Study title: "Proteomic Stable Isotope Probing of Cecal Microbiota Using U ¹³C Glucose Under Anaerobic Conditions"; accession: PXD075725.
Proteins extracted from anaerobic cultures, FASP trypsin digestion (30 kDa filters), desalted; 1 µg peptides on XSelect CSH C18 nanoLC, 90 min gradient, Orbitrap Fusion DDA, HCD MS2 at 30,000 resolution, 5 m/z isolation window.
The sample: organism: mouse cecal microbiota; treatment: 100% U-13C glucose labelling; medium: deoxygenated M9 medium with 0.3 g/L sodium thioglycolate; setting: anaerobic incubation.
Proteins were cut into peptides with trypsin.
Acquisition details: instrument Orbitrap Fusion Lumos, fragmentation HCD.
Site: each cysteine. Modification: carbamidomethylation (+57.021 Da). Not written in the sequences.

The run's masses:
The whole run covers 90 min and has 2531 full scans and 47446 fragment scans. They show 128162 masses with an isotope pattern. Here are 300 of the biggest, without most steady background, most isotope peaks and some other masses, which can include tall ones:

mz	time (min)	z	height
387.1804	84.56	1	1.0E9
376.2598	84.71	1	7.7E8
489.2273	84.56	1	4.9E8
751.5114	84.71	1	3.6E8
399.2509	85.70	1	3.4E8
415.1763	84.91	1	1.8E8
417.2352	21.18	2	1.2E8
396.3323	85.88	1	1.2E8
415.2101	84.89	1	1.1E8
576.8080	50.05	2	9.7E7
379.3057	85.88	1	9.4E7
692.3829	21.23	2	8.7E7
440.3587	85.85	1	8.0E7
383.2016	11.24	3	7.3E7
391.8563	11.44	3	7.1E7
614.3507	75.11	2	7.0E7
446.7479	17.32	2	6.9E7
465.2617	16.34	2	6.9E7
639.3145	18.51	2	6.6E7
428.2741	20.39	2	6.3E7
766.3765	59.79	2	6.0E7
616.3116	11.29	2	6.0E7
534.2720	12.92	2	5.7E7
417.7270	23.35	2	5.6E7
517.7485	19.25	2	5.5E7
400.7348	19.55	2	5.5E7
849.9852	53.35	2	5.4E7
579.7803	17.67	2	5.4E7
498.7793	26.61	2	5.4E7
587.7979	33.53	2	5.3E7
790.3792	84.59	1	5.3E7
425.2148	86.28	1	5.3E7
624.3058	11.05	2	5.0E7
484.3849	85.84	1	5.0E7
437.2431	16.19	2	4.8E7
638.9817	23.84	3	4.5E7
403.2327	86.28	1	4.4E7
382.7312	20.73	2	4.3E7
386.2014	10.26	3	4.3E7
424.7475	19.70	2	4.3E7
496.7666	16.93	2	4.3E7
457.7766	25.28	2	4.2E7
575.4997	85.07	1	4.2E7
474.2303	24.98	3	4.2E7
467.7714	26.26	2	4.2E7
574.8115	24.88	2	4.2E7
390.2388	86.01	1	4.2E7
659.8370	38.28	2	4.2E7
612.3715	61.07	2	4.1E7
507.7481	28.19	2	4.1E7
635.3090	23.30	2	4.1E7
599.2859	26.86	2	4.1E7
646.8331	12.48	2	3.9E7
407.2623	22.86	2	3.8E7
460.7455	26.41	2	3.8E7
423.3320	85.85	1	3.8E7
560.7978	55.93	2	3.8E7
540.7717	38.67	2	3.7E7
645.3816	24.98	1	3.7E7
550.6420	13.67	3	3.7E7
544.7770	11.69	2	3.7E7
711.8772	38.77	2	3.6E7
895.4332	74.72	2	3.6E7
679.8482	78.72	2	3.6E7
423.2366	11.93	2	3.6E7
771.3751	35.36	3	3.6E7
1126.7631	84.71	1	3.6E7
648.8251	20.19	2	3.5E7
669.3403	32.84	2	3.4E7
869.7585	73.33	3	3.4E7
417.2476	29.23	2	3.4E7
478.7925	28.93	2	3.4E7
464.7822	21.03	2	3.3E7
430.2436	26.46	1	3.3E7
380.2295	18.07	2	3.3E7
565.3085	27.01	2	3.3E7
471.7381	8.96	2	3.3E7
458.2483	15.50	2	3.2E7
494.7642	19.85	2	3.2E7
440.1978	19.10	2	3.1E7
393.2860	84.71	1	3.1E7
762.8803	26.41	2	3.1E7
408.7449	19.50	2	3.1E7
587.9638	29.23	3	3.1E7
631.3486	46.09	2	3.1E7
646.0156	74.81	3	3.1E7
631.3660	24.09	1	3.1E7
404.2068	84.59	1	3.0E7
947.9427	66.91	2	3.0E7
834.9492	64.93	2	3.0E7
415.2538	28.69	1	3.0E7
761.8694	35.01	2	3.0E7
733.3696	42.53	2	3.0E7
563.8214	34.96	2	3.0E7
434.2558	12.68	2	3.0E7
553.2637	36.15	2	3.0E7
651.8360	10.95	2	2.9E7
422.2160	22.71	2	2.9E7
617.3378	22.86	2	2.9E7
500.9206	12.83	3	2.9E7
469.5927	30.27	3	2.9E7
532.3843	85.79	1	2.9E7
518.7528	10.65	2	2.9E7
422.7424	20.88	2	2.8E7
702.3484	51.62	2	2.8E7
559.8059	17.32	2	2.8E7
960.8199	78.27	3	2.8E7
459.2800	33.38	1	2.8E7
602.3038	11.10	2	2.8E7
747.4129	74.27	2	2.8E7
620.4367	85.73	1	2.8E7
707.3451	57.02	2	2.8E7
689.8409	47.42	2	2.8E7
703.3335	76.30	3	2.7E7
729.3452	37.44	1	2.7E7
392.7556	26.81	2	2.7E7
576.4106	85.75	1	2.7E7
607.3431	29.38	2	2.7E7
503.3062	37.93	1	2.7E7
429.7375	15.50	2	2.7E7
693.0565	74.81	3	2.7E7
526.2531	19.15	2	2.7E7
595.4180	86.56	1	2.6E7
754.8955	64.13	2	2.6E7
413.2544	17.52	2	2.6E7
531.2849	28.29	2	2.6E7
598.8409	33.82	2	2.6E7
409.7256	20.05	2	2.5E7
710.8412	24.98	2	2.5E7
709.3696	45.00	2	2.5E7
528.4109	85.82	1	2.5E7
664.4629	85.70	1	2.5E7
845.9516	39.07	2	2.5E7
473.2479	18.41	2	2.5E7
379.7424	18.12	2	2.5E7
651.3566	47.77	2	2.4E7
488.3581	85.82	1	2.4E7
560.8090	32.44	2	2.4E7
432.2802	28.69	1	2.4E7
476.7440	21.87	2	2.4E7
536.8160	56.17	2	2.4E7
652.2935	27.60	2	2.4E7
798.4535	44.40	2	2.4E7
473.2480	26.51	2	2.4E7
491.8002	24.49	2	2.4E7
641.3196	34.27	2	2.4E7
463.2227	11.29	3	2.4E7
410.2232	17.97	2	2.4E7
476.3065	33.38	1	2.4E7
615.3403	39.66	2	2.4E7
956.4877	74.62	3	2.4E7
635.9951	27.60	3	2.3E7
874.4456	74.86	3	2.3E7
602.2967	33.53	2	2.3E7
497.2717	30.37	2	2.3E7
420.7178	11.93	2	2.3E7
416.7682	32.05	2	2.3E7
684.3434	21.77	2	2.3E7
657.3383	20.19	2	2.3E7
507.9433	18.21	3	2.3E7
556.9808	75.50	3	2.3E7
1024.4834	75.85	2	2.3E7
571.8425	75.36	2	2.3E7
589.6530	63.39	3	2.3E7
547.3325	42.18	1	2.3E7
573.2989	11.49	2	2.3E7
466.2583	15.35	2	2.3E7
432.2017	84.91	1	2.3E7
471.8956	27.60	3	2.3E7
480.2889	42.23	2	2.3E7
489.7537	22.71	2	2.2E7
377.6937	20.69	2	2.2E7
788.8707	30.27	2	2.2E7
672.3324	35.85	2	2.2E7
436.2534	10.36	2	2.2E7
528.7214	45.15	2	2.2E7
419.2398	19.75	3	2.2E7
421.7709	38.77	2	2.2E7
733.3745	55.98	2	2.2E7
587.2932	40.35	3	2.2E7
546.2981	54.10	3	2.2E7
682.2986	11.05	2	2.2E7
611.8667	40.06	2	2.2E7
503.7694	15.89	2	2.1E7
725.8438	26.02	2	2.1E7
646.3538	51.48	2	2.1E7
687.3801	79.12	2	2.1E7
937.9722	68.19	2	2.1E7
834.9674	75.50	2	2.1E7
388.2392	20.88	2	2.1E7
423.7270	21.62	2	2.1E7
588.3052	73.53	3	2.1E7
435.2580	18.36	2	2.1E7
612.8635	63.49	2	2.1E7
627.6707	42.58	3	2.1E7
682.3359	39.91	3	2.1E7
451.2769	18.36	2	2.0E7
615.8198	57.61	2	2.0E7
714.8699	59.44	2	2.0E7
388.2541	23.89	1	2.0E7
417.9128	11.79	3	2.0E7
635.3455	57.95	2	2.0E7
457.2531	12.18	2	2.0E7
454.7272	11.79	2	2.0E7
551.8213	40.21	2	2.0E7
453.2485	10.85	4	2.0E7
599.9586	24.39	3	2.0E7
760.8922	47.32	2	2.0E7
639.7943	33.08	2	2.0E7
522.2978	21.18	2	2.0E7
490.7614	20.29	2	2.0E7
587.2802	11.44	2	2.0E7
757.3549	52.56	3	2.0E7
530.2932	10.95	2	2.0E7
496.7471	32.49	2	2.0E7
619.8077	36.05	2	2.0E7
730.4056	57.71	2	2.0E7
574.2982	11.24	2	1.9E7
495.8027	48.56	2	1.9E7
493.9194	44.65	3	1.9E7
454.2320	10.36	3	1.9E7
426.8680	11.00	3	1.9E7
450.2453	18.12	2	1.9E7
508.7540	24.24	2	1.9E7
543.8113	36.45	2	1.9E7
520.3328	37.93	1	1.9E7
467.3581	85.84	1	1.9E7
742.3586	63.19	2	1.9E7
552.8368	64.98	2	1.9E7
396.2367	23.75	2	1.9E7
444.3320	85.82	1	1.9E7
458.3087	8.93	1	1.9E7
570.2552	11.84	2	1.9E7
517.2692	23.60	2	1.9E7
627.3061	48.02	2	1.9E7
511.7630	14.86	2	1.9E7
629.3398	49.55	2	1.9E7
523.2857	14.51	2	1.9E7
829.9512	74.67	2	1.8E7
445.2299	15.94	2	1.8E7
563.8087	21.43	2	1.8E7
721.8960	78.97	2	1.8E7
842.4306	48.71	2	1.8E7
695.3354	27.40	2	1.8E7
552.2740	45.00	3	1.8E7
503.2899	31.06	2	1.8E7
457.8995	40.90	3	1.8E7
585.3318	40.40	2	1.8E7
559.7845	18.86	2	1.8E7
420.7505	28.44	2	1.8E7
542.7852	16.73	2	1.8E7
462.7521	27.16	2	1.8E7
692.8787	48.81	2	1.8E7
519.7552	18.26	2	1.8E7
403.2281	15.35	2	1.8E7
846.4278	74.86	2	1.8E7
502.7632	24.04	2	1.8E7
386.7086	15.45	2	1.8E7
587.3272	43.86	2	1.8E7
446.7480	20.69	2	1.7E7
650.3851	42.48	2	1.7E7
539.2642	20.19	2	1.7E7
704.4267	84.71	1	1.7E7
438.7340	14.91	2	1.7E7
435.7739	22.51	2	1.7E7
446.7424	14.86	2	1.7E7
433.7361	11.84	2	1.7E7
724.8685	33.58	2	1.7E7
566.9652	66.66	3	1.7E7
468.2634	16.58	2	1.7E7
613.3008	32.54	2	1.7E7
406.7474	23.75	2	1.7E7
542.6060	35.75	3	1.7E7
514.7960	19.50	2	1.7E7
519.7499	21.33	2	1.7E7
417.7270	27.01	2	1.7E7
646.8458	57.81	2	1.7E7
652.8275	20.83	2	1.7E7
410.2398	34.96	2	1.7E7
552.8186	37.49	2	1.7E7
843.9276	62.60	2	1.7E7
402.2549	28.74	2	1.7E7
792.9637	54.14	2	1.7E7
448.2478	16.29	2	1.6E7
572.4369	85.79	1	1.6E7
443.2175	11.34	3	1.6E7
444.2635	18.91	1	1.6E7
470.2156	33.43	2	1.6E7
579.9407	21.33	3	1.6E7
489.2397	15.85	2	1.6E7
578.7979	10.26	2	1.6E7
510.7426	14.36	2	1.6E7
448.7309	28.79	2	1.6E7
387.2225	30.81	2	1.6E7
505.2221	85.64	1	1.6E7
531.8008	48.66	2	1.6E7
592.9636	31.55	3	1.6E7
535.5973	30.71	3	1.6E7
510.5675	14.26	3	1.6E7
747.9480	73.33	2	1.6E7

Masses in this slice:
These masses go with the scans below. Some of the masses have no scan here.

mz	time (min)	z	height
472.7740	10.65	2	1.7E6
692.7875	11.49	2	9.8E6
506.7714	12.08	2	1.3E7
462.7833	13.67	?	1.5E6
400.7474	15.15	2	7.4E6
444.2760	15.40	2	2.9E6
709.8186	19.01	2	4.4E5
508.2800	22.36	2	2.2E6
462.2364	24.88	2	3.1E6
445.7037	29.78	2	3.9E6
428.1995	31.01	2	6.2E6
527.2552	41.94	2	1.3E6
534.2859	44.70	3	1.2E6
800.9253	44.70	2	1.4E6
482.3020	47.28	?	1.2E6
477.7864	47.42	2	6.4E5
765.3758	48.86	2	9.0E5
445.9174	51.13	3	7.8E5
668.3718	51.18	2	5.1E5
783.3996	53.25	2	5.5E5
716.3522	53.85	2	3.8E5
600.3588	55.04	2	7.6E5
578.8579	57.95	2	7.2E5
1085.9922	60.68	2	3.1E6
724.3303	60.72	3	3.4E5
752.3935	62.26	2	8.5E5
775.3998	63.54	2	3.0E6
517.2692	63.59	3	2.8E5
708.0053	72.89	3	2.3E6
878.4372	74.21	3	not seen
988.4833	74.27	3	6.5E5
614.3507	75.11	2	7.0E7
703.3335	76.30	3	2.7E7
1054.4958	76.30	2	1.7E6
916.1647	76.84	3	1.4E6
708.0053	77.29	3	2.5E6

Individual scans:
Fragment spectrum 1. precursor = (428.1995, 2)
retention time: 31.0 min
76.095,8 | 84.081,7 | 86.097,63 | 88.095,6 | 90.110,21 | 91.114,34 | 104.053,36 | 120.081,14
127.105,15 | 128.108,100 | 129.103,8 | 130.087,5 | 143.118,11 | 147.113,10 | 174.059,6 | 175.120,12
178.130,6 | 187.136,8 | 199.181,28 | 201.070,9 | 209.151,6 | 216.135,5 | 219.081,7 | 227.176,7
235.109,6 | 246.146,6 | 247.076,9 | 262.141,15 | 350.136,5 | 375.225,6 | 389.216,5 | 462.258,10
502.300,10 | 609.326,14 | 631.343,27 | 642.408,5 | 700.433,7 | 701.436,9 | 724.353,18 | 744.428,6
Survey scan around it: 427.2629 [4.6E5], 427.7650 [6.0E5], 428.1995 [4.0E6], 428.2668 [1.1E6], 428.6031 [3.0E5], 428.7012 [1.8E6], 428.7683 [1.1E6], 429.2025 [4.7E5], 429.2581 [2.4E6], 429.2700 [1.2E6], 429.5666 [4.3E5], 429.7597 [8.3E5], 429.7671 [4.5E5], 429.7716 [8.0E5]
Plausible peptides:
1. MDFSLDK (0.98)
Matched peaks: {"y1": 147.113, "y2": 262.141, "y3": 375.225, "y4": 462.258, "y5": 609.326, "y6": 724.353, "b2": 247.076, "y1-H2O": 129.103, "y1-NH3": 130.087, "a2": 219.081, "int. DFS": 350.136, "immonium K-NH3": 84.081, "immonium L/I": 86.097, "immonium M": 104.053, "immonium F": 120.081}

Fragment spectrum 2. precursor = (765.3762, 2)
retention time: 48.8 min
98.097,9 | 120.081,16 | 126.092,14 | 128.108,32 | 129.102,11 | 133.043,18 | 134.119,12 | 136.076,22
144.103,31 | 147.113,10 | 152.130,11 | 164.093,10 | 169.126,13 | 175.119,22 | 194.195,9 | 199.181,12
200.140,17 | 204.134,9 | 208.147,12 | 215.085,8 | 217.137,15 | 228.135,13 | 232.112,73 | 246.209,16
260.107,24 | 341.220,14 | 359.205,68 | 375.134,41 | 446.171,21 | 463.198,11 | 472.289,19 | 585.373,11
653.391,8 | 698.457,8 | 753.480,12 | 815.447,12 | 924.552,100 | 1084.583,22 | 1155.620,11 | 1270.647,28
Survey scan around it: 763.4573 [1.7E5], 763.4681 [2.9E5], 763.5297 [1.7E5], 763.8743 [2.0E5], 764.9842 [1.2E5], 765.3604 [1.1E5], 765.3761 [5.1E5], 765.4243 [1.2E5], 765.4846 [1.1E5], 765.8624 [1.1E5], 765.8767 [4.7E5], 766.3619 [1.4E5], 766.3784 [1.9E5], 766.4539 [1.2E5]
Plausible peptides:
1. CVDACPELLIPSR (0.99)
Matched peaks: {"y1": 175.119, "y3": 359.205, "y4": 472.289, "y5": 585.373, "y6": 698.457, "y8": 924.552, "y9": 1084.583, "y10": 1155.620, "y11": 1270.647, "b2": 260.107, "b3": 375.134, "b4": 446.171, "y6-NH3 2+": 341.220, "a1": 133.043, "a2": 232.112}

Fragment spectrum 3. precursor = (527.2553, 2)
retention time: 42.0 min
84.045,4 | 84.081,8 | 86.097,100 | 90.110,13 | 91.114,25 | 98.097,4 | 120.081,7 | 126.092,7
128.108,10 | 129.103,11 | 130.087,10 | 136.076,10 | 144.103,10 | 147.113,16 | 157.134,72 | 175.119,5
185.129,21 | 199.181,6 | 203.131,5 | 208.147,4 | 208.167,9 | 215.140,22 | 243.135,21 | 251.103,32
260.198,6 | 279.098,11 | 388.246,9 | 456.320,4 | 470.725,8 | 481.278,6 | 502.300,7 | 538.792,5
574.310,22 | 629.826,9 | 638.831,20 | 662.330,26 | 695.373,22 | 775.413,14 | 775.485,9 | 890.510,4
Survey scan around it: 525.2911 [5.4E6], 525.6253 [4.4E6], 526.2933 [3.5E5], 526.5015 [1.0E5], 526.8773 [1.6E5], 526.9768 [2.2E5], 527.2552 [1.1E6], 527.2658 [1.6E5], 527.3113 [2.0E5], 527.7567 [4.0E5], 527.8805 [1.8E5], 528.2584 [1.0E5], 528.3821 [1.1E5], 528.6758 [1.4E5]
Plausible peptides:
1. DYICDVIR (0.98)
Matched peaks: {"y1": 175.119, "y4": 502.300, "y5": 662.330, "y6": 775.413, "b2": 279.098, "a2": 251.103, "immonium L/I": 86.097, "immonium Y": 136.076}

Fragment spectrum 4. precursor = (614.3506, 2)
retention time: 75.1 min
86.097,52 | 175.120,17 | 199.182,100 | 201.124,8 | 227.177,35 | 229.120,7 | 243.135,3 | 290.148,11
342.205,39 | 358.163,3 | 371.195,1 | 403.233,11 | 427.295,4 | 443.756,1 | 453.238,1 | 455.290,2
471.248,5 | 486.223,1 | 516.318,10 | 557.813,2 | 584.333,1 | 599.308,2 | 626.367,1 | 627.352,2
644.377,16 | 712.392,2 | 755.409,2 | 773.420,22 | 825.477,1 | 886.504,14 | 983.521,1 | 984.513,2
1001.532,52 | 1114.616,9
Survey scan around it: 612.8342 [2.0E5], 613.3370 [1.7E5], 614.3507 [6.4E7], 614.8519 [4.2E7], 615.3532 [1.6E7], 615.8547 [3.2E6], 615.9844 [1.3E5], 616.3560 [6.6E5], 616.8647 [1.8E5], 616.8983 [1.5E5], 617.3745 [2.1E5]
Plausible peptides:
1. ILDLEQLLDR (0.99)
Matched peaks: {"y1": 175.120, "y2": 290.148, "y3": 403.233, "y4": 516.318, "y5": 644.377, "y6": 773.420, "y7": 886.504, "y7 2+": 443.756, "y8": 1001.532, "y9": 1114.616, "y9 2+": 557.813, "b2": 227.177, "b3": 342.205, "b4": 455.290, "b5": 584.333, "b6": 712.392, "b7": 825.477, "y5-H2O": 626.367, "y5-NH3": 627.352, "y6-H2O": 755.409, "y8-H2O": 983.521, "y8-NH3": 984.513, "a2": 199.182, "a4": 427.295, "int. LD-CO": 201.124, "int. LD": 229.120, "int. LE": 243.135, "int. DLE": 358.163, "int. LEQ": 371.195, "int. LDLE": 471.248, "int. DLEQ": 486.223, "immonium L/I": 86.097}

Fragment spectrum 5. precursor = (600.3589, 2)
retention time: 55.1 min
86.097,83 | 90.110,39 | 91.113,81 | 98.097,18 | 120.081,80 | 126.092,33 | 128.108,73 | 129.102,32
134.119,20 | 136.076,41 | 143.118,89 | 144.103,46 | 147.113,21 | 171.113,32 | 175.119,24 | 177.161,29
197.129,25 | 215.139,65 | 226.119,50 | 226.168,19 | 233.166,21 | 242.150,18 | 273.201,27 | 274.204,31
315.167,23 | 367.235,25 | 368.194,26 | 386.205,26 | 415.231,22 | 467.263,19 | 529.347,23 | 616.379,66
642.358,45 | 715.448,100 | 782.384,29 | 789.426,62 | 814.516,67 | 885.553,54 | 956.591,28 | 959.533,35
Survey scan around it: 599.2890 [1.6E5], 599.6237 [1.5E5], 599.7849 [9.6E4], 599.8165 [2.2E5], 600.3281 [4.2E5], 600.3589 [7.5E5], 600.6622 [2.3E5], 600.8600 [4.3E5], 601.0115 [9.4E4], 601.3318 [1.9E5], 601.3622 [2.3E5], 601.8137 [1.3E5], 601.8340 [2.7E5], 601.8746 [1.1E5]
Plausible peptides:
1. GSVAAVVSAALVR (0.99)
Matched peaks: {"y1": 175.119, "y5": 529.347, "y6": 616.379, "y7": 715.448, "y8": 814.516, "y9": 885.553, "y10": 956.591, "b4": 315.167, "b5": 386.205, "b3-H2O": 226.119, "b5-H2O": 368.194, "b6-H2O": 467.263, "int. VAA": 242.150, "immonium L/I": 86.097}

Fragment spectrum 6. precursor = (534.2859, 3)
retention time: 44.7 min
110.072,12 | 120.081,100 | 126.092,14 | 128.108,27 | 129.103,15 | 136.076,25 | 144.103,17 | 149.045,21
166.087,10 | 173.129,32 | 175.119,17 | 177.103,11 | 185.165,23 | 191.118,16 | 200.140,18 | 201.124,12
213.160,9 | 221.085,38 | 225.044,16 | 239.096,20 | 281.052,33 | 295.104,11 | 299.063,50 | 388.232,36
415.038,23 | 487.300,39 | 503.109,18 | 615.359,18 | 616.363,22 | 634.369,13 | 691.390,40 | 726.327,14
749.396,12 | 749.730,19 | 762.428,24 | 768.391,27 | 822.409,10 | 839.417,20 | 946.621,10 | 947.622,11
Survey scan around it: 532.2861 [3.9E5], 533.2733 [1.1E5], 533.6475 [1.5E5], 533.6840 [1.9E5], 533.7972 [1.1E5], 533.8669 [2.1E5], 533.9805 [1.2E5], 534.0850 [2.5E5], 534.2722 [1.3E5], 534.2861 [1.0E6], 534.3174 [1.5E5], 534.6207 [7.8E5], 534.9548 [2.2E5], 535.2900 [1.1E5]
Plausible peptides:
1. TPVQVNEAAGFVVNR (0.98)
Matched peaks: {"y1": 175.119, "y3": 388.232, "y4": 487.300, "y5": 634.369, "y6": 691.390, "y7": 762.428, "b7": 768.391, "b8-NH3": 822.409, "immonium F": 120.081}

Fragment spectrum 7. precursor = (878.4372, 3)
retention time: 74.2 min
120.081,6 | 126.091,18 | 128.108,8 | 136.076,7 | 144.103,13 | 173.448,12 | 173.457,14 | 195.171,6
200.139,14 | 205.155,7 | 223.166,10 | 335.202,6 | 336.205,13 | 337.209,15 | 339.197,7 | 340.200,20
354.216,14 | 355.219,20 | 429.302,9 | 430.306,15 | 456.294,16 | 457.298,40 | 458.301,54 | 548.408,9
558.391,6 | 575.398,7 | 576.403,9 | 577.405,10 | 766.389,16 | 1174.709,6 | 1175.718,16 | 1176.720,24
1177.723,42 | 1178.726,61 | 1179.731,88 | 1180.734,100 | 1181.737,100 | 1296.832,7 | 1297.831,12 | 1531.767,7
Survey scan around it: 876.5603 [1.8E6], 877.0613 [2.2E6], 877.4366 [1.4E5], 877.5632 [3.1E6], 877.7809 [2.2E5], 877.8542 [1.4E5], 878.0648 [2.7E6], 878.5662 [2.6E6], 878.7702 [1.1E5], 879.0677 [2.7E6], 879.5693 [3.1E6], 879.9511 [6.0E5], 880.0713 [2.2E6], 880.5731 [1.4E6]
Plausible peptides: not identified

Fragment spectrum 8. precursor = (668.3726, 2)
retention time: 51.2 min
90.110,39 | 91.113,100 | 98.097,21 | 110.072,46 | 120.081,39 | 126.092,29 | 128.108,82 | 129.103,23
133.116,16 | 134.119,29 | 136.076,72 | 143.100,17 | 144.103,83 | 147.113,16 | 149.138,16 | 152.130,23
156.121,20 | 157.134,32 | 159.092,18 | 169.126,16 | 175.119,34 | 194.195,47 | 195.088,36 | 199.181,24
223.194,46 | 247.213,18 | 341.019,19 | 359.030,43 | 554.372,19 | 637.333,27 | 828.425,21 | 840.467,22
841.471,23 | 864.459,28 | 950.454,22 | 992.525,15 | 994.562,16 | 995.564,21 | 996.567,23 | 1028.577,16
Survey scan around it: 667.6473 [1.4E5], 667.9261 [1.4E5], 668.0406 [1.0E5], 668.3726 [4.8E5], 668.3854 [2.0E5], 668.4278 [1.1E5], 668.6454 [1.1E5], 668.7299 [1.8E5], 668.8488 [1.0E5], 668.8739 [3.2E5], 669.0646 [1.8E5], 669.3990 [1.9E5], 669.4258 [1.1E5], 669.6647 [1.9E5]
Plausible peptides:
1. HGIGIIDIVENR (0.90)
Matched peaks: {"y1": 175.119, "y9": 1028.577, "b2": 195.088, "y7-H2O": 840.467, "immonium H": 110.072, "y7-H2O isotope": 841.471}

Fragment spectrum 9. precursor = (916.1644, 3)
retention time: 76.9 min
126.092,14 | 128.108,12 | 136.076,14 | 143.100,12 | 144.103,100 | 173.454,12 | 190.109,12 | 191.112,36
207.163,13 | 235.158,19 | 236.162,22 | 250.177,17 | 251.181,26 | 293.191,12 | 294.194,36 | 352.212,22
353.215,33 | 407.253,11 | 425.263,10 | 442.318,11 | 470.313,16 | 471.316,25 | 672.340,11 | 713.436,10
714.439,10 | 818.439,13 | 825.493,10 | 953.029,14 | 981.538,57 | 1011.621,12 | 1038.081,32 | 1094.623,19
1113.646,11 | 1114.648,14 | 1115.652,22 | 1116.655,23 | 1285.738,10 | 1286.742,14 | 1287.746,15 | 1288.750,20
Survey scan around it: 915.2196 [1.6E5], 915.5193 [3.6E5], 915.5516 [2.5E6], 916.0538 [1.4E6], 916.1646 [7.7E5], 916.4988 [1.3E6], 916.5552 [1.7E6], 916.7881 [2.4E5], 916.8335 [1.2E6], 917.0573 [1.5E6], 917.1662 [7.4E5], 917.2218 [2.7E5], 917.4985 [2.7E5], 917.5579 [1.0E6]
Plausible peptides:
1. MGIADALLGGATYSTADTVRPALQLIK (0.60)
2. none of these (0.40)
Matched peaks: {"y18 2+": 953.029, "y19 2+": 981.538, "y20 2+": 1038.081, "y21 2+": 1094.623, "b7": 672.340, "immonium Y": 136.076}

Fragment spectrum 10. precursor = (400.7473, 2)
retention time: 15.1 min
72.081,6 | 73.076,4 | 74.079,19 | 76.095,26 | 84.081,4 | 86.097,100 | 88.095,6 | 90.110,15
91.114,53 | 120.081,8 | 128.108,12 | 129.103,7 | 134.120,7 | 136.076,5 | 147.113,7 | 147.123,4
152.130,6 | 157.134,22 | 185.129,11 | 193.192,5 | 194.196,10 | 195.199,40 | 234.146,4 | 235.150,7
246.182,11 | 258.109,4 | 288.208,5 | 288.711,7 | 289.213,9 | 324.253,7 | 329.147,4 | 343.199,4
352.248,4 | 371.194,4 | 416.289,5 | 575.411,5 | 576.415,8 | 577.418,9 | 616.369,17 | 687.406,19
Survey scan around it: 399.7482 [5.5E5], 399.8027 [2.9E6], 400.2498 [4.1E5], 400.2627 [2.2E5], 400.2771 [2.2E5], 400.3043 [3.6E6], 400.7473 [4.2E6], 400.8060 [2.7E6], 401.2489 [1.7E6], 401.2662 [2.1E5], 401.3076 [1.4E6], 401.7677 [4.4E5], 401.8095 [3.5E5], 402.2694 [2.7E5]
Plausible peptides:
1. IAAEGIVK (0.95)
Matched peaks: {"y1": 147.113, "y2": 246.182, "y4": 416.289, "y6": 616.369, "y7": 687.406, "b2": 185.129, "y1-H2O": 129.103, "a2": 157.134, "int. AEG": 258.109, "int. AAEG": 329.147, "int. AEGI": 371.194, "immonium V": 72.081, "immonium K-NH3": 84.081, "immonium L/I": 86.097}

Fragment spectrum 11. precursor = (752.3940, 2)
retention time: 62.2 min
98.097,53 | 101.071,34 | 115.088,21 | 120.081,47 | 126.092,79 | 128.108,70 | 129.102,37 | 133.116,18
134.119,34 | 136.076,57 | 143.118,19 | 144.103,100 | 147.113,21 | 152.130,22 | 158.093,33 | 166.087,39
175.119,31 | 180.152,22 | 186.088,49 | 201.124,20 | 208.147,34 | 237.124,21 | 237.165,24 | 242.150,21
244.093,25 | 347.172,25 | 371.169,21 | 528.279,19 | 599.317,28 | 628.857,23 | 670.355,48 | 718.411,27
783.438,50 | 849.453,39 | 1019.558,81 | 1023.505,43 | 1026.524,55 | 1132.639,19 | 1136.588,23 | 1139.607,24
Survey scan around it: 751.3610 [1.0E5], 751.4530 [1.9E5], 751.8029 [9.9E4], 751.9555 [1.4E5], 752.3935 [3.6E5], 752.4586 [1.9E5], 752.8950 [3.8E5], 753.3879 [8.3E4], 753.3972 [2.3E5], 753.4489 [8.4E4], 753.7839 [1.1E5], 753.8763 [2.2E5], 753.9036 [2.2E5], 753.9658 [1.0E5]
Plausible peptides:
1. KAADAAAAIGEGLQAF (0.99)
Matched peaks: {"y1": 166.087, "y2": 237.124, "b6": 528.279, "b7": 599.317, "b8": 670.355, "b9": 783.438, "b12": 1026.524, "b13": 1139.607, "y3-H2O": 347.172, "int. AIG": 242.150, "int. GEG": 244.093, "immonium Q": 101.071, "immonium F": 120.081}

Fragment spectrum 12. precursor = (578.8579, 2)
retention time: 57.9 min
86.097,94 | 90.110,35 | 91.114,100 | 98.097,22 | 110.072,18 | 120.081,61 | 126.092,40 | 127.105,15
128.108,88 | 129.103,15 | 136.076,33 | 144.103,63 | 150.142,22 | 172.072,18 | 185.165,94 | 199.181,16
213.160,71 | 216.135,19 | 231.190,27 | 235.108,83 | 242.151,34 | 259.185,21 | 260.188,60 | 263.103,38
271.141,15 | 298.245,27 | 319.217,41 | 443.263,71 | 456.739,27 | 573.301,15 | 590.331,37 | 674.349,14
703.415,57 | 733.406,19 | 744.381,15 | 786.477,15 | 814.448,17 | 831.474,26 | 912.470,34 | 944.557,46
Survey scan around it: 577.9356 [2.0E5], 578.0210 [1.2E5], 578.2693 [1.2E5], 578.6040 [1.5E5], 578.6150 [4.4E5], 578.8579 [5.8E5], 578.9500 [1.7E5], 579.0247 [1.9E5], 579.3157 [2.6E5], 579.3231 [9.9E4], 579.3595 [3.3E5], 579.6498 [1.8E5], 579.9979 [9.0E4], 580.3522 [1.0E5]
Plausible peptides:
1. IVLQLFPQAK (0.99)
Matched peaks: {"y4": 443.263, "y5": 590.331, "y6": 703.415, "y7": 831.474, "y8": 944.557, "b2": 213.160, "y1-H2O": 129.103, "y5-NH3": 573.301, "y7-NH3": 814.448, "a2": 185.165, "immonium L/I": 86.097, "immonium F": 120.081}

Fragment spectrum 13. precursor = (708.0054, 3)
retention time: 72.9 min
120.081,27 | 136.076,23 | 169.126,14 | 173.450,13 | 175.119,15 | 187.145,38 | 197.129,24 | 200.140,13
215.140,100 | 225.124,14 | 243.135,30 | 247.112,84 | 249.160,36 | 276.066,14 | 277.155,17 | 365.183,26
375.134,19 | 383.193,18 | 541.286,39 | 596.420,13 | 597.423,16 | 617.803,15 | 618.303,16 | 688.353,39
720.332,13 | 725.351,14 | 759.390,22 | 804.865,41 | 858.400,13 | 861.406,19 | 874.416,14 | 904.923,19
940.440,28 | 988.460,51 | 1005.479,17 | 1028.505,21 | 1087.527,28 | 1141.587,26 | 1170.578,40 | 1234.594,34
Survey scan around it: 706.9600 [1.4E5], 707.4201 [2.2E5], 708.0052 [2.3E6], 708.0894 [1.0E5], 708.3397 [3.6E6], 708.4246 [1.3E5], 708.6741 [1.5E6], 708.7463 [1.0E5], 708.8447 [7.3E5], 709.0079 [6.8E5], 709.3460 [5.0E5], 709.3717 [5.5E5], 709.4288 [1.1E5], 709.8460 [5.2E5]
Plausible peptides: unknown

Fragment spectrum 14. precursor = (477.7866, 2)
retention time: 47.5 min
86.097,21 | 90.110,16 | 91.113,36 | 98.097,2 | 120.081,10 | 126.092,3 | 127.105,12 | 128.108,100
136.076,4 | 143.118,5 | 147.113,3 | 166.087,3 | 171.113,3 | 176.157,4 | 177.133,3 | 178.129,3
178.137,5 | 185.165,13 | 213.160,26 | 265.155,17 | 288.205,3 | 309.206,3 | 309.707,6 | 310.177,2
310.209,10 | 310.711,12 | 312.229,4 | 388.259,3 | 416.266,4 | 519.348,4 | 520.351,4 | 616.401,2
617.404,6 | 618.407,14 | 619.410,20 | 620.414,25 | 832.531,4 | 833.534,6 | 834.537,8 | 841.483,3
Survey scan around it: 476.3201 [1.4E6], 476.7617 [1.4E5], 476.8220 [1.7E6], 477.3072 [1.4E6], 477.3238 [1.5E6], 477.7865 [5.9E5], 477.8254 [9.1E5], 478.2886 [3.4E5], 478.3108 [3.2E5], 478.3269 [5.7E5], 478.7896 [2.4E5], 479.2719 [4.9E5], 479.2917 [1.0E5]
Plausible peptides:
1. LGTLFIYK (0.70)
2. none of these (0.30)
Matched peaks: {"y1": 147.113, "y2": 310.177, "y7": 841.483, "b2": 171.113, "a2": 143.118, "immonium L/I": 86.097, "immonium F": 120.081, "immonium Y": 136.076}

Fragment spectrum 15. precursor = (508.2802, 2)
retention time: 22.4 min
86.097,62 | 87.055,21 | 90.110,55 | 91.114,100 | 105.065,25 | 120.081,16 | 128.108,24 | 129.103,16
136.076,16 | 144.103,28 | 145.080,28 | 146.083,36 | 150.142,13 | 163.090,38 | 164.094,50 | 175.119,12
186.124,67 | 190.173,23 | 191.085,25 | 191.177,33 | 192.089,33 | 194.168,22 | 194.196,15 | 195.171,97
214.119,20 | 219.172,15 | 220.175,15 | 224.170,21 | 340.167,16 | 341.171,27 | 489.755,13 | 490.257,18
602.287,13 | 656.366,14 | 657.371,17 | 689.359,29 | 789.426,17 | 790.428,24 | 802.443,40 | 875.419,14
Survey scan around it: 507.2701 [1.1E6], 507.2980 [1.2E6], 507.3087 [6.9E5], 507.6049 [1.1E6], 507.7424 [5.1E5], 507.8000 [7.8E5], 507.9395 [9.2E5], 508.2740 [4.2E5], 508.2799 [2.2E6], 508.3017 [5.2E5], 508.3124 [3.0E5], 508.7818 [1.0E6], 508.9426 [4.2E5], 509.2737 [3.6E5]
Plausible peptides:
1. NVLTEVQGR (0.95)
Matched peaks: {"y1": 175.119, "y6": 689.359, "y7": 802.443, "b2": 214.119, "b6": 656.366, "a1": 87.055, "a2": 186.124, "immonium L/I": 86.097}

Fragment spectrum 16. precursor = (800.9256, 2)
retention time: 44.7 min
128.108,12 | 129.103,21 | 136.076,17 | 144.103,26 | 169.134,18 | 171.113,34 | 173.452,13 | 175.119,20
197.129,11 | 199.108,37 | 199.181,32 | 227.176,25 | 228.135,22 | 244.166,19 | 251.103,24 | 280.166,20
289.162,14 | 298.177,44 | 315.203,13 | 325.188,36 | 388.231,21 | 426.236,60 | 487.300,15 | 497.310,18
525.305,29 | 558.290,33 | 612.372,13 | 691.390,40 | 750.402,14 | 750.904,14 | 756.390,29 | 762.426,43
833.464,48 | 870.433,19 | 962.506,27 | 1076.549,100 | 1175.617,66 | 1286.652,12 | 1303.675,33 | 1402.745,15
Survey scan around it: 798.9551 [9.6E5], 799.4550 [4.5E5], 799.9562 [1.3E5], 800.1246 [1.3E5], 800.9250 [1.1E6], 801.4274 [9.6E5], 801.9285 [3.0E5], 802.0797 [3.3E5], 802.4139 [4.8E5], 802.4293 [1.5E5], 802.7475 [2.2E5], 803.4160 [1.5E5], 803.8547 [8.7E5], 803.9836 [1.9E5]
Same neutral mass as scan 6, in a different charge state and at about the same time. Recurring here: scan 6's y1, y3, y4, y6 and y7.
Plausible peptides:
1. TPVQVNEAAGFVVNR (0.99)
Matched peaks: {"y1": 175.119, "y2": 289.162, "y3": 388.231, "y4": 487.300, "y6": 691.390, "y7": 762.426, "y8": 833.464, "y9": 962.506, "y10": 1076.549, "y11": 1175.617, "y12": 1303.675, "y13": 1402.745, "y14 2+": 750.402, "b2": 199.108, "b3": 298.177, "b4": 426.236, "b5": 525.305, "y12-NH3": 1286.652, "b3-H2O": 280.166, "a2": 171.113, "a5": 497.310, "int. PV-CO": 169.134, "int. PV": 197.129, "int. VQ": 228.135, "int. PVQ": 325.188, "y14 2+ isotope": 750.904}

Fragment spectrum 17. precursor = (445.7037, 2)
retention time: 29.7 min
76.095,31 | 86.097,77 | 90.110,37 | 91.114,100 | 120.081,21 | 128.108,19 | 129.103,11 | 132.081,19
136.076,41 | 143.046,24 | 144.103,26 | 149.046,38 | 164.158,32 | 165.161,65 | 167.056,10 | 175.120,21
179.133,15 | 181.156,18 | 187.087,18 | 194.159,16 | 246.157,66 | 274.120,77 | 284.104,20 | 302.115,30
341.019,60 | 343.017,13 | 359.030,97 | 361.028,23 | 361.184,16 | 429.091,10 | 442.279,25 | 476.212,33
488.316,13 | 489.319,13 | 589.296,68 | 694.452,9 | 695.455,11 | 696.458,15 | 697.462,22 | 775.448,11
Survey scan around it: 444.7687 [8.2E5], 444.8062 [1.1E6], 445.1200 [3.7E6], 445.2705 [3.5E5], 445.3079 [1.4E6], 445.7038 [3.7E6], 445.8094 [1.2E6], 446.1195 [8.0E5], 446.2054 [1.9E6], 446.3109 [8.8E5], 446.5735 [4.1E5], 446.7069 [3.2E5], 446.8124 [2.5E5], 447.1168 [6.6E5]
Plausible peptides:
1. DWIDDAR (0.85)
2. none of these (0.15)
Matched peaks: {"y1": 175.120, "y2": 246.157, "y3": 361.184, "y4": 476.212, "y5": 589.296, "b2": 302.115, "b2-H2O": 284.104, "a2": 274.120, "immonium L/I": 86.097}

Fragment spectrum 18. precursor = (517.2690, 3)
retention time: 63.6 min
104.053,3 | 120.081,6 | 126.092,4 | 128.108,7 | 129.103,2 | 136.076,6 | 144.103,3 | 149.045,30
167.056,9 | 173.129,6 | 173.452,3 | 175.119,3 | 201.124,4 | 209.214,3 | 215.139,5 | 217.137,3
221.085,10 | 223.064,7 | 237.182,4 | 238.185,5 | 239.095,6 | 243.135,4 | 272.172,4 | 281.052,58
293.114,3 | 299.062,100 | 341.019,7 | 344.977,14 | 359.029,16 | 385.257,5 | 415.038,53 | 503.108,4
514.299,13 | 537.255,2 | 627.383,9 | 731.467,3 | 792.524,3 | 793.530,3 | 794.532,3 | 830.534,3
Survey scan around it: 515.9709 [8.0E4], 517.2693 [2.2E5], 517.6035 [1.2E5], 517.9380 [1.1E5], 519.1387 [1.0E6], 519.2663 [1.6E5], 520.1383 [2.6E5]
Plausible peptides:
1. LD[Methyl]YEVGTMIEIPR (0.40)
2. none of these (0.60)
Matched peaks: {"y1": 175.119, "y2": 272.172, "y3": 385.257, "y4": 514.299, "y5": 627.383, "b2": 243.135, "a2": 215.139, "immonium M": 104.053, "immonium Y": 136.076}

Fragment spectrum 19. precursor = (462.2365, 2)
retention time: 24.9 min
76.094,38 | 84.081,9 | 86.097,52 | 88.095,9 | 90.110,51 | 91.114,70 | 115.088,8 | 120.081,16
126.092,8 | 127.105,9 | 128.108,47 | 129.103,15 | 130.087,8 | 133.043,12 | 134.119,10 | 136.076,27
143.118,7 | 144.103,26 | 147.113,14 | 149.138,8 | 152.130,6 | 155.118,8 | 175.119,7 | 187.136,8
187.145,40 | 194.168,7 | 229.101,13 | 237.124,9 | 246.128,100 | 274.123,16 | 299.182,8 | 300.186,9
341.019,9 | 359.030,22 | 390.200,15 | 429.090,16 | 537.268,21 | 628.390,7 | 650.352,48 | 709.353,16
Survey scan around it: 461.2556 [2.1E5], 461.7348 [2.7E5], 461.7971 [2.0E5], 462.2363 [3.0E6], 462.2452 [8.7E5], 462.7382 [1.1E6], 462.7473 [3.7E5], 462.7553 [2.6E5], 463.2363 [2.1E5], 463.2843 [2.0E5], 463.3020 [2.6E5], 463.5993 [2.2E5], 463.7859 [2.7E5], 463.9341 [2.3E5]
Plausible peptides:
1. CILFNEK (0.98)
Matched peaks: {"y1": 147.113, "y3": 390.200, "y4": 537.268, "y5": 650.352, "b2": 274.123, "y1-H2O": 129.103, "y1-NH3": 130.087, "a1": 133.043, "a2": 246.128, "immonium K-NH3": 84.081, "immonium L/I": 86.097, "immonium F": 120.081}

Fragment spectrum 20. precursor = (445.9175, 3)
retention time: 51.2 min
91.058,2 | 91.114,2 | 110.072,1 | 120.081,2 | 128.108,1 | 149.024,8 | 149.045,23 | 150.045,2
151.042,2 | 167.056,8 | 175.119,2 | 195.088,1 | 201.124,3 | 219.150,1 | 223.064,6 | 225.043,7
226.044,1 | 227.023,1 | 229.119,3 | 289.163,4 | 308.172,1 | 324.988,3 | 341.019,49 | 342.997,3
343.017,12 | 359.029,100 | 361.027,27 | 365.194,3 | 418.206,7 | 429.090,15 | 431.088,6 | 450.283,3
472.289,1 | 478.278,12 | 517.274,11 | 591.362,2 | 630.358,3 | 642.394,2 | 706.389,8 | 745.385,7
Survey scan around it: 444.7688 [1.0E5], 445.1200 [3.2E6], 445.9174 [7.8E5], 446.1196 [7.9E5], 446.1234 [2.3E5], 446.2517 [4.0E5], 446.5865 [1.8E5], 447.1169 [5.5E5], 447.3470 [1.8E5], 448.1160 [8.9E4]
Plausible peptides:
1. HGIGIIDIVENR (0.99)
Matched peaks: {"y1": 175.119, "y2": 289.163, "y3": 418.206, "y4": 517.274, "y5": 630.358, "y6": 745.385, "b2": 195.088, "b3": 308.172, "b4": 365.194, "b5": 478.278, "b6": 591.362, "b7": 706.389, "a5": 450.283, "immonium H": 110.072}

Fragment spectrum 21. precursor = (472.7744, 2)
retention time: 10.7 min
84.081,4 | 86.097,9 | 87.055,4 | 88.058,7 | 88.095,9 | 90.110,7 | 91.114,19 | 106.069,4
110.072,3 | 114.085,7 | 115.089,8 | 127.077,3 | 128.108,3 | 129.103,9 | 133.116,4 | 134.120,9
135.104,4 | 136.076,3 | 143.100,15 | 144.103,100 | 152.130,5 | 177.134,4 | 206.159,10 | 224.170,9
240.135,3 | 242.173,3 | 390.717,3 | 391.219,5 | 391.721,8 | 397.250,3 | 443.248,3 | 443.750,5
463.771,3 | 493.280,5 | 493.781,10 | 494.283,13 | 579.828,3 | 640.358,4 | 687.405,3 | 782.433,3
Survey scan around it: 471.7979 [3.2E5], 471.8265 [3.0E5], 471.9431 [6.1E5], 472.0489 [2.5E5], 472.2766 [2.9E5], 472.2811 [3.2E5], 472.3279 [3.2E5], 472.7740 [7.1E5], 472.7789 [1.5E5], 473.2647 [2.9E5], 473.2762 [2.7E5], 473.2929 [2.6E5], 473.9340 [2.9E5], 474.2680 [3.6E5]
Plausible peptides:
1. EKIEALGGK (0.60)
2. none of these (0.40)
Matched peaks: {"y7": 687.405, "y1-H2O": 129.103, "b2-H2O": 240.135, "b8-H2O 2+": 390.717, "prec-H2O 2+": 463.771, "immonium K-NH3": 84.081, "immonium L/I": 86.097}

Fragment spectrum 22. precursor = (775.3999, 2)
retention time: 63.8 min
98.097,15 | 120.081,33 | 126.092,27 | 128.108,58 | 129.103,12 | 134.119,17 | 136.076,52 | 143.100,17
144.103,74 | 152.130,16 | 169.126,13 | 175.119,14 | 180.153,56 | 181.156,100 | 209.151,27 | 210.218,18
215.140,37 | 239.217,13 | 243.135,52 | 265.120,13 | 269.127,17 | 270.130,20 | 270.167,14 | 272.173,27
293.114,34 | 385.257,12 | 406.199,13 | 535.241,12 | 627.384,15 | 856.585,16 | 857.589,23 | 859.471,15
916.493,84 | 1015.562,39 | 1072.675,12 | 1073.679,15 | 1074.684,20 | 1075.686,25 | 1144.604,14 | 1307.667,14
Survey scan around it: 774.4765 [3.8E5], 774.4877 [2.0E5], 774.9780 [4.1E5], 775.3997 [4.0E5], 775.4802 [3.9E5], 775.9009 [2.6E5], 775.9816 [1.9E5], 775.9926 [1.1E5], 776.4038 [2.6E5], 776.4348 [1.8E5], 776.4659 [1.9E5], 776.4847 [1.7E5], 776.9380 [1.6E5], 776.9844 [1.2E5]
Plausible peptides: no reliable match

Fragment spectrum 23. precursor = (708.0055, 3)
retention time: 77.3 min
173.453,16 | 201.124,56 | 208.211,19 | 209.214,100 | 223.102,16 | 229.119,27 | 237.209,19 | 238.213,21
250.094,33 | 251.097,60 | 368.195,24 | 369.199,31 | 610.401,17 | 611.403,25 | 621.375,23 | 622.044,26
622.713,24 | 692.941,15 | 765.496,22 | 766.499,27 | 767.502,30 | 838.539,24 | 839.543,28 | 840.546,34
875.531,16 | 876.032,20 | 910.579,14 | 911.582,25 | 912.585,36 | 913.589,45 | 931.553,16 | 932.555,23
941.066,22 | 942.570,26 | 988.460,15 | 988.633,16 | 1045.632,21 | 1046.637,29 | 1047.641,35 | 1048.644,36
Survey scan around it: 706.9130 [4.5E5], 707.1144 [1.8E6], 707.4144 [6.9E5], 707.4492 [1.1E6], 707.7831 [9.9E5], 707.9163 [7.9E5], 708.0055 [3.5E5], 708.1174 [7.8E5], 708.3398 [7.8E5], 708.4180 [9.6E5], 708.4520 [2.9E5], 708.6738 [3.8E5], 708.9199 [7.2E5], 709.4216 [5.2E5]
Plausible peptides: unidentified

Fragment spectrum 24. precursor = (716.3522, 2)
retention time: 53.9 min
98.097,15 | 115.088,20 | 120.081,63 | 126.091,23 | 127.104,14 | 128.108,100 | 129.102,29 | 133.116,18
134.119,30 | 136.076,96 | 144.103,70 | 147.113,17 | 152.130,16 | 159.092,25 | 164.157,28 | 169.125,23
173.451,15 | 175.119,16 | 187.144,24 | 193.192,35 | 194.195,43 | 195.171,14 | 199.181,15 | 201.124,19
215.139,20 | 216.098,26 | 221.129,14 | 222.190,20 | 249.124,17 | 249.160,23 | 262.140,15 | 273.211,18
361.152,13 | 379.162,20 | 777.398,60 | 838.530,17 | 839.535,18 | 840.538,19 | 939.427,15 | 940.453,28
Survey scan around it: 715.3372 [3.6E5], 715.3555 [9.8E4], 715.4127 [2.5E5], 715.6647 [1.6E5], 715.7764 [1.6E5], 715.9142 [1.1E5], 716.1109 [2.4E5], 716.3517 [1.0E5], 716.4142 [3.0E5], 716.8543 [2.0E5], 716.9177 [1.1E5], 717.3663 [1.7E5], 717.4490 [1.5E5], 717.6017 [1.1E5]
Plausible peptides:
1. NTYIYPPAFSMK (0.80)
2. none of these (0.20)
Matched peaks: {"y1": 147.113, "y7": 777.398, "y8": 940.453, "b2": 216.098, "b3": 379.162, "y1-H2O": 129.102, "b3-H2O": 361.152, "immonium F": 120.081, "immonium Y": 136.076}

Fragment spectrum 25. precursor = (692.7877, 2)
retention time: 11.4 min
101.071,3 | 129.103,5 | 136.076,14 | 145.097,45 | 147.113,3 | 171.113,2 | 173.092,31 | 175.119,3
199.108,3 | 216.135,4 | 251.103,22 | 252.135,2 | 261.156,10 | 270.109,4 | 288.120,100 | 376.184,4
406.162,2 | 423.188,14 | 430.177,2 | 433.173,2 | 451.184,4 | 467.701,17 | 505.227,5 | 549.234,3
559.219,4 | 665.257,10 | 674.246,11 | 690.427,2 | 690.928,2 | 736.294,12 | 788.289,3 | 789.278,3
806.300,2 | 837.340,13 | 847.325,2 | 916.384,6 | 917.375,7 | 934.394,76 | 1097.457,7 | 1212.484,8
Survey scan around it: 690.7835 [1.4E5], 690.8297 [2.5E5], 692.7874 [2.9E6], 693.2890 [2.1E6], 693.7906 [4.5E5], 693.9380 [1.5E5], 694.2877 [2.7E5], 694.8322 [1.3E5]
Plausible peptides:
1. TADYPTACEDNK (0.99)
Matched peaks: {"y1": 147.113, "y2": 261.156, "y3": 376.184, "y4": 505.227, "y5": 665.257, "y6": 736.294, "y7": 837.340, "y8": 934.394, "y8 2+": 467.701, "y9": 1097.457, "y9 2+": 549.234, "y10": 1212.484, "b2": 173.092, "b3": 288.120, "b4": 451.184, "y1-H2O": 129.103, "y8-H2O": 916.384, "y8-NH3": 917.375, "b3-H2O": 270.109, "b4-H2O": 433.173, "a2": 145.097, "a4": 423.188, "int. PT-CO": 171.113, "int. PT": 199.108, "int. PTAC": 430.177, "int. PTACE": 559.219, "int. PTACED": 674.246, "immonium Y": 136.076}

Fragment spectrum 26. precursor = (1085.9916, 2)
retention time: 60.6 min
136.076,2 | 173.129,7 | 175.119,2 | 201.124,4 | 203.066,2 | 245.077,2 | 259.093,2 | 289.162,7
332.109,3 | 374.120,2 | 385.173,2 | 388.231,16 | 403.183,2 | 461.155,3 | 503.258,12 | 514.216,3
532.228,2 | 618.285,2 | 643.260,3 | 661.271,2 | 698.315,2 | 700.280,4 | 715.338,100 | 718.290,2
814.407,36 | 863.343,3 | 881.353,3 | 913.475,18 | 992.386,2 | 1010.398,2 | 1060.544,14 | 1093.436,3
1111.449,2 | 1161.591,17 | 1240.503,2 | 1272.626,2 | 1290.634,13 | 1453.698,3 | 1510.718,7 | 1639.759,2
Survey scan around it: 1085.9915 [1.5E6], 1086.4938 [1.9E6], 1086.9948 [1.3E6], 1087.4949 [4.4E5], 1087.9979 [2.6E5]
Plausible peptides:
1. SLSDEEGYETFVVPDDVGGR (0.99)
Matched peaks: {"y1": 175.119, "y3": 289.162, "y4": 388.231, "y5": 503.258, "y6": 618.285, "y7": 715.338, "y8": 814.407, "y9": 913.475, "y10": 1060.544, "y11": 1161.591, "y12": 1290.634, "y13": 1453.698, "y14": 1510.718, "y15": 1639.759, "b2": 201.124, "b4": 403.183, "b5": 532.228, "b6": 661.271, "b7": 718.290, "b8": 881.353, "b9": 1010.398, "b10": 1111.449, "y7-NH3": 698.315, "y12-H2O": 1272.626, "b4-H2O": 385.173, "b5-H2O": 514.216, "b6-H2O": 643.260, "b7-H2O": 700.280, "b8-H2O": 863.343, "b9-H2O": 992.386, "b10-H2O": 1093.436, "b11-H2O": 1240.503, "a2": 173.129, "int. SD": 203.066, "int. DE": 245.077, "int. EE": 259.093, "int. SDE": 332.109, "int. DEE": 374.120, "int. SDEE": 461.155, "immonium Y": 136.076}

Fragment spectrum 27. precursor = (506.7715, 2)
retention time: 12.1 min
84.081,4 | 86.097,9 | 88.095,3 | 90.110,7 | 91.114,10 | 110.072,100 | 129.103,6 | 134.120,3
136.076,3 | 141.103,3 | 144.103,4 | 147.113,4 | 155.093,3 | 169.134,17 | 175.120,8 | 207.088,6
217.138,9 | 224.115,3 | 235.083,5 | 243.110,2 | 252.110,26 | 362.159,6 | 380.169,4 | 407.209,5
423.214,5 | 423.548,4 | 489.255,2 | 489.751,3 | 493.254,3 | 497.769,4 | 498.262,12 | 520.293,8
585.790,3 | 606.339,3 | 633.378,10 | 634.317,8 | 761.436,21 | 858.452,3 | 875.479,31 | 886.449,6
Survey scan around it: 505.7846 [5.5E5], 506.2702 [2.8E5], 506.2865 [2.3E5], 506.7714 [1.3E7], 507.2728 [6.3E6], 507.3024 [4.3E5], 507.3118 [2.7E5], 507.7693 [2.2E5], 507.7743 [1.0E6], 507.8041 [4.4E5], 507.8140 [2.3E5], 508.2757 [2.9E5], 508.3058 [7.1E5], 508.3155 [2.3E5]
Plausible peptides:
1. HNQLLMTR (0.99)
Matched peaks: {"y1": 175.120, "y3": 407.209, "y4": 520.293, "y5": 633.378, "y6": 761.436, "y7": 875.479, "b2": 252.110, "b3": 380.169, "b4": 493.254, "b5": 606.339, "y7-NH3": 858.452, "b2-NH3": 235.083, "b3-H2O": 362.159, "a2": 224.115, "prec-H2O 2+": 497.769, "prec-NH3 2+": 498.262, "int. NQ": 243.110, "immonium L/I": 86.097, "immonium H": 110.072}

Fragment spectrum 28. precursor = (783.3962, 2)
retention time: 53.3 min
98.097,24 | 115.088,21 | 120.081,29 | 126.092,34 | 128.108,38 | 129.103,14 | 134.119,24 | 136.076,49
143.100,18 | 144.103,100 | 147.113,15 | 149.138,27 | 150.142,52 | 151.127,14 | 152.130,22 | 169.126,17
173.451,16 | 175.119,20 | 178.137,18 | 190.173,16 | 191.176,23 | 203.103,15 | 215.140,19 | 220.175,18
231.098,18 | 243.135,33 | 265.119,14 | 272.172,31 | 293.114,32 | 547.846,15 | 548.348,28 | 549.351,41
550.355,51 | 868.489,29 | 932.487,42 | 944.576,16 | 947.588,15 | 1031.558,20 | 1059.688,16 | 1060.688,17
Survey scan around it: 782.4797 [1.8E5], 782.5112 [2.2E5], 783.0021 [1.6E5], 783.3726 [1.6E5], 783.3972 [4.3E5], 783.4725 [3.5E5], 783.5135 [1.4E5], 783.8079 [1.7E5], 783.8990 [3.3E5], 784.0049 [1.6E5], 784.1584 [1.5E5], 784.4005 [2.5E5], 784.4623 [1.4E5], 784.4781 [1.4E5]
Plausible peptides: no peptide assigned

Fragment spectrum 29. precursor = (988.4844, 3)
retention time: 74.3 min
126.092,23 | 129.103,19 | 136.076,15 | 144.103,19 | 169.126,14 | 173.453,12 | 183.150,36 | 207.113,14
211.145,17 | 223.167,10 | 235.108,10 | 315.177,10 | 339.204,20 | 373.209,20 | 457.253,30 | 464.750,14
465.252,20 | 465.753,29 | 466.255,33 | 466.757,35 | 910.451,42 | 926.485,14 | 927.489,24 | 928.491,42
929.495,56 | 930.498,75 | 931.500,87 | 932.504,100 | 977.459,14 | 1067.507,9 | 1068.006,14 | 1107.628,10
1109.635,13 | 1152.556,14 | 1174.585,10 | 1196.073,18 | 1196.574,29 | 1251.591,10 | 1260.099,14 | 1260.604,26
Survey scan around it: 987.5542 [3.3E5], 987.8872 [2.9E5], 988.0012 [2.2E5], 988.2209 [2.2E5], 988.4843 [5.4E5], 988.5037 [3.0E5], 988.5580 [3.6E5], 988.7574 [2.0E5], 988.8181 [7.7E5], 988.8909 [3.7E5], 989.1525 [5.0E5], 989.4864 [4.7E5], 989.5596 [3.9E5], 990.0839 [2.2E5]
Plausible peptides:
1. YAPIQSGIMVTIHAYTGDQMTLDGPQR (0.90)
Matched peaks: {"y4": 457.253, "y19 2+": 1067.507, "y21 2+": 1152.556, "y22 2+": 1196.073, "y23 2+": 1260.099, "y25 3+": 910.451, "b2": 235.108, "b22 2+": 1196.574, "y23-NH3 2+": 1251.591, "a2": 207.113, "immonium Y": 136.076, "y19 2+ isotope": 1068.006, "y23 2+ isotope": 1260.604}

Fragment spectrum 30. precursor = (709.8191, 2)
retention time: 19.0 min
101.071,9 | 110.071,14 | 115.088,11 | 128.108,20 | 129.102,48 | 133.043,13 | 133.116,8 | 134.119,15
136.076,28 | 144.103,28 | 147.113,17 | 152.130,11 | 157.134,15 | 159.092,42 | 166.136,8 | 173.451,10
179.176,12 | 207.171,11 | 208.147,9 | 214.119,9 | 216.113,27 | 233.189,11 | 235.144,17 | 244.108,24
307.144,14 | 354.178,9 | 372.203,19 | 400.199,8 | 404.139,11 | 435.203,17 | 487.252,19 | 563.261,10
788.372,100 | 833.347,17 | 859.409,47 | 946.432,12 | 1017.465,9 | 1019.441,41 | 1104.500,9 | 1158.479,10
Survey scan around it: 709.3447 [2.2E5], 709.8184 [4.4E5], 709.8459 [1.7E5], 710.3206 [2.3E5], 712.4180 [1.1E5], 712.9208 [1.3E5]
Plausible peptides:
1. GVGWCAPQQGACK (0.99)
Matched peaks: {"y1": 147.113, "y2": 307.144, "y4": 435.203, "y5": 563.261, "y7": 788.372, "y8": 859.409, "y9": 1019.441, "b3": 214.119, "b4": 400.199, "a2": 129.102, "a4": 372.203, "int. GW-CO": 216.113, "int. GW": 244.108, "int. PQQ": 354.178, "int. GWC": 404.139, "immonium Q": 101.071, "immonium C(cam)": 133.043, "immonium W": 159.092}

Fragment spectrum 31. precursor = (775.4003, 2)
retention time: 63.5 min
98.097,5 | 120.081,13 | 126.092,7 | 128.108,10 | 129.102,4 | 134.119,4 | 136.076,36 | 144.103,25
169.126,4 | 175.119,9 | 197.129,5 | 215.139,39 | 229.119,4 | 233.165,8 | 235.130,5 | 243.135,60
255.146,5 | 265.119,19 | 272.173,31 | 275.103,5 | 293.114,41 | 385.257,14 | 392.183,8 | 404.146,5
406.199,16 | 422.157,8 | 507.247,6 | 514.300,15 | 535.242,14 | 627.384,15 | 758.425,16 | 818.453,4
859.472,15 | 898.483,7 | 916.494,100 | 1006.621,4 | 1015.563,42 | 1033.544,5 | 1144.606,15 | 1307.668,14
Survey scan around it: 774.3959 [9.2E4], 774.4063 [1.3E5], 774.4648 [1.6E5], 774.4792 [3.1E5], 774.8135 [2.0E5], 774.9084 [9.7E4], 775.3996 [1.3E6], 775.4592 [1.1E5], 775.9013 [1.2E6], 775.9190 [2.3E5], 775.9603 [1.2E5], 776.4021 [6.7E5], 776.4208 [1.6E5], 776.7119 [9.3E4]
Plausible peptides: unidentified

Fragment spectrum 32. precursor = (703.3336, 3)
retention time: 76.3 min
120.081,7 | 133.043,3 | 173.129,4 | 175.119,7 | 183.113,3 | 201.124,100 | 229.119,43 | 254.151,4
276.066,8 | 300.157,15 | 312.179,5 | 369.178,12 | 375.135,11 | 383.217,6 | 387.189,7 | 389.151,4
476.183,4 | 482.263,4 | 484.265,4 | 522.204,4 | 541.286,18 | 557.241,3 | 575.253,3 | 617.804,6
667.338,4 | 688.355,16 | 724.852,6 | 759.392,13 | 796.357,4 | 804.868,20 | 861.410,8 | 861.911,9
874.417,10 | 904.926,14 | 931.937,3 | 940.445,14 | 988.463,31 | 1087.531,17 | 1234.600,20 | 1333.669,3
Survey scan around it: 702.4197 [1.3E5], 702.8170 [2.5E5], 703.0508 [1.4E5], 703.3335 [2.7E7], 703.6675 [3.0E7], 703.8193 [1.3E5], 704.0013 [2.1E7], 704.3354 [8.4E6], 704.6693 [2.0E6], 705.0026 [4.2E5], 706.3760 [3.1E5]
Plausible peptides:
1. DLASLCDVFVNDAFGTAHR (0.99)
Matched peaks: {"y1": 175.119, "y2": 312.179, "y3": 383.217, "y4": 484.265, "y5": 541.286, "y6": 688.355, "y7": 759.392, "y8": 874.417, "y9": 988.463, "y10": 1087.531, "y11 2+": 617.804, "y12": 1333.669, "y12 2+": 667.338, "y13 2+": 724.852, "y14 2+": 804.868, "y15 2+": 861.410, "y16 2+": 904.926, "y17 2+": 940.445, "b2": 229.119, "b3": 300.157, "b4": 387.189, "y14-NH3 2+": 796.357, "y17-NH3 2+": 931.937, "b4-H2O": 369.178, "b5-H2O": 482.263, "a2": 201.124, "int. CD": 276.066, "int. CDV": 375.135, "int. LCD": 389.151, "int. SLCD": 476.183, "int. CDVF": 522.204, "immonium F": 120.081, "immonium C(cam)": 133.043, "y15 2+ isotope": 861.911}

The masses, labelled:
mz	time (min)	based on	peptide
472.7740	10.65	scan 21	EKIEALGGK (uncertain)
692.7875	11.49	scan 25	TADYPTACEDNK
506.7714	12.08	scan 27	HNQLLMTR
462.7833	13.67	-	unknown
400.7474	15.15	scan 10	IAAEGIVK
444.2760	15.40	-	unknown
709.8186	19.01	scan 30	GVGWCAPQQGACK
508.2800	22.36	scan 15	NVLTEVQGR
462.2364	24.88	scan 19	CILFNEK
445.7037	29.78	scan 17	DWIDDAR
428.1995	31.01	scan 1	MDFSLDK
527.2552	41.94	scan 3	DYICDVIR
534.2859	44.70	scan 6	TPVQVNEAAGFVVNR
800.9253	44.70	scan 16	TPVQVNEAAGFVVNR
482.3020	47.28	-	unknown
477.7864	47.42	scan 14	LGTLFIYK (uncertain)
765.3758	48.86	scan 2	CVDACPELLIPSR
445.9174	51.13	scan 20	HGIGIIDIVENR
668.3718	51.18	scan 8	HGIGIIDIVENR
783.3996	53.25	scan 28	unknown
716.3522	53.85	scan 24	NTYIYPPAFSMK (uncertain)
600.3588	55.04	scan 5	GSVAAVVSAALVR
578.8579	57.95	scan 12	IVLQLFPQAK
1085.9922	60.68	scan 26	SLSDEEGYETFVVPDDVGGR
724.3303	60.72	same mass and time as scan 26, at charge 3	SLSDEEGYETFVVPDDVGGR
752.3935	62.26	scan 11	KAADAAAAIGEGLQAF
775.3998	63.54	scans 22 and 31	unknown
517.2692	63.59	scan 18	LD[Methyl]YEVGTMIEIPR (only a guess)
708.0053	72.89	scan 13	unknown
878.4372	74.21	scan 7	unknown
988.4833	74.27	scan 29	YAPIQSGIMVTIHAYTGDQMTLDGPQR
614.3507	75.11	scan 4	ILDLEQLLDR
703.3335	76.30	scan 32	DLASLCDVFVNDAFGTAHR
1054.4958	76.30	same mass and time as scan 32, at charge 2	DLASLCDVFVNDAFGTAHR
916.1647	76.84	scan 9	MGIADALLGGATYSTADTVRPALQLIK (uncertain)
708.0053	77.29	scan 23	unknown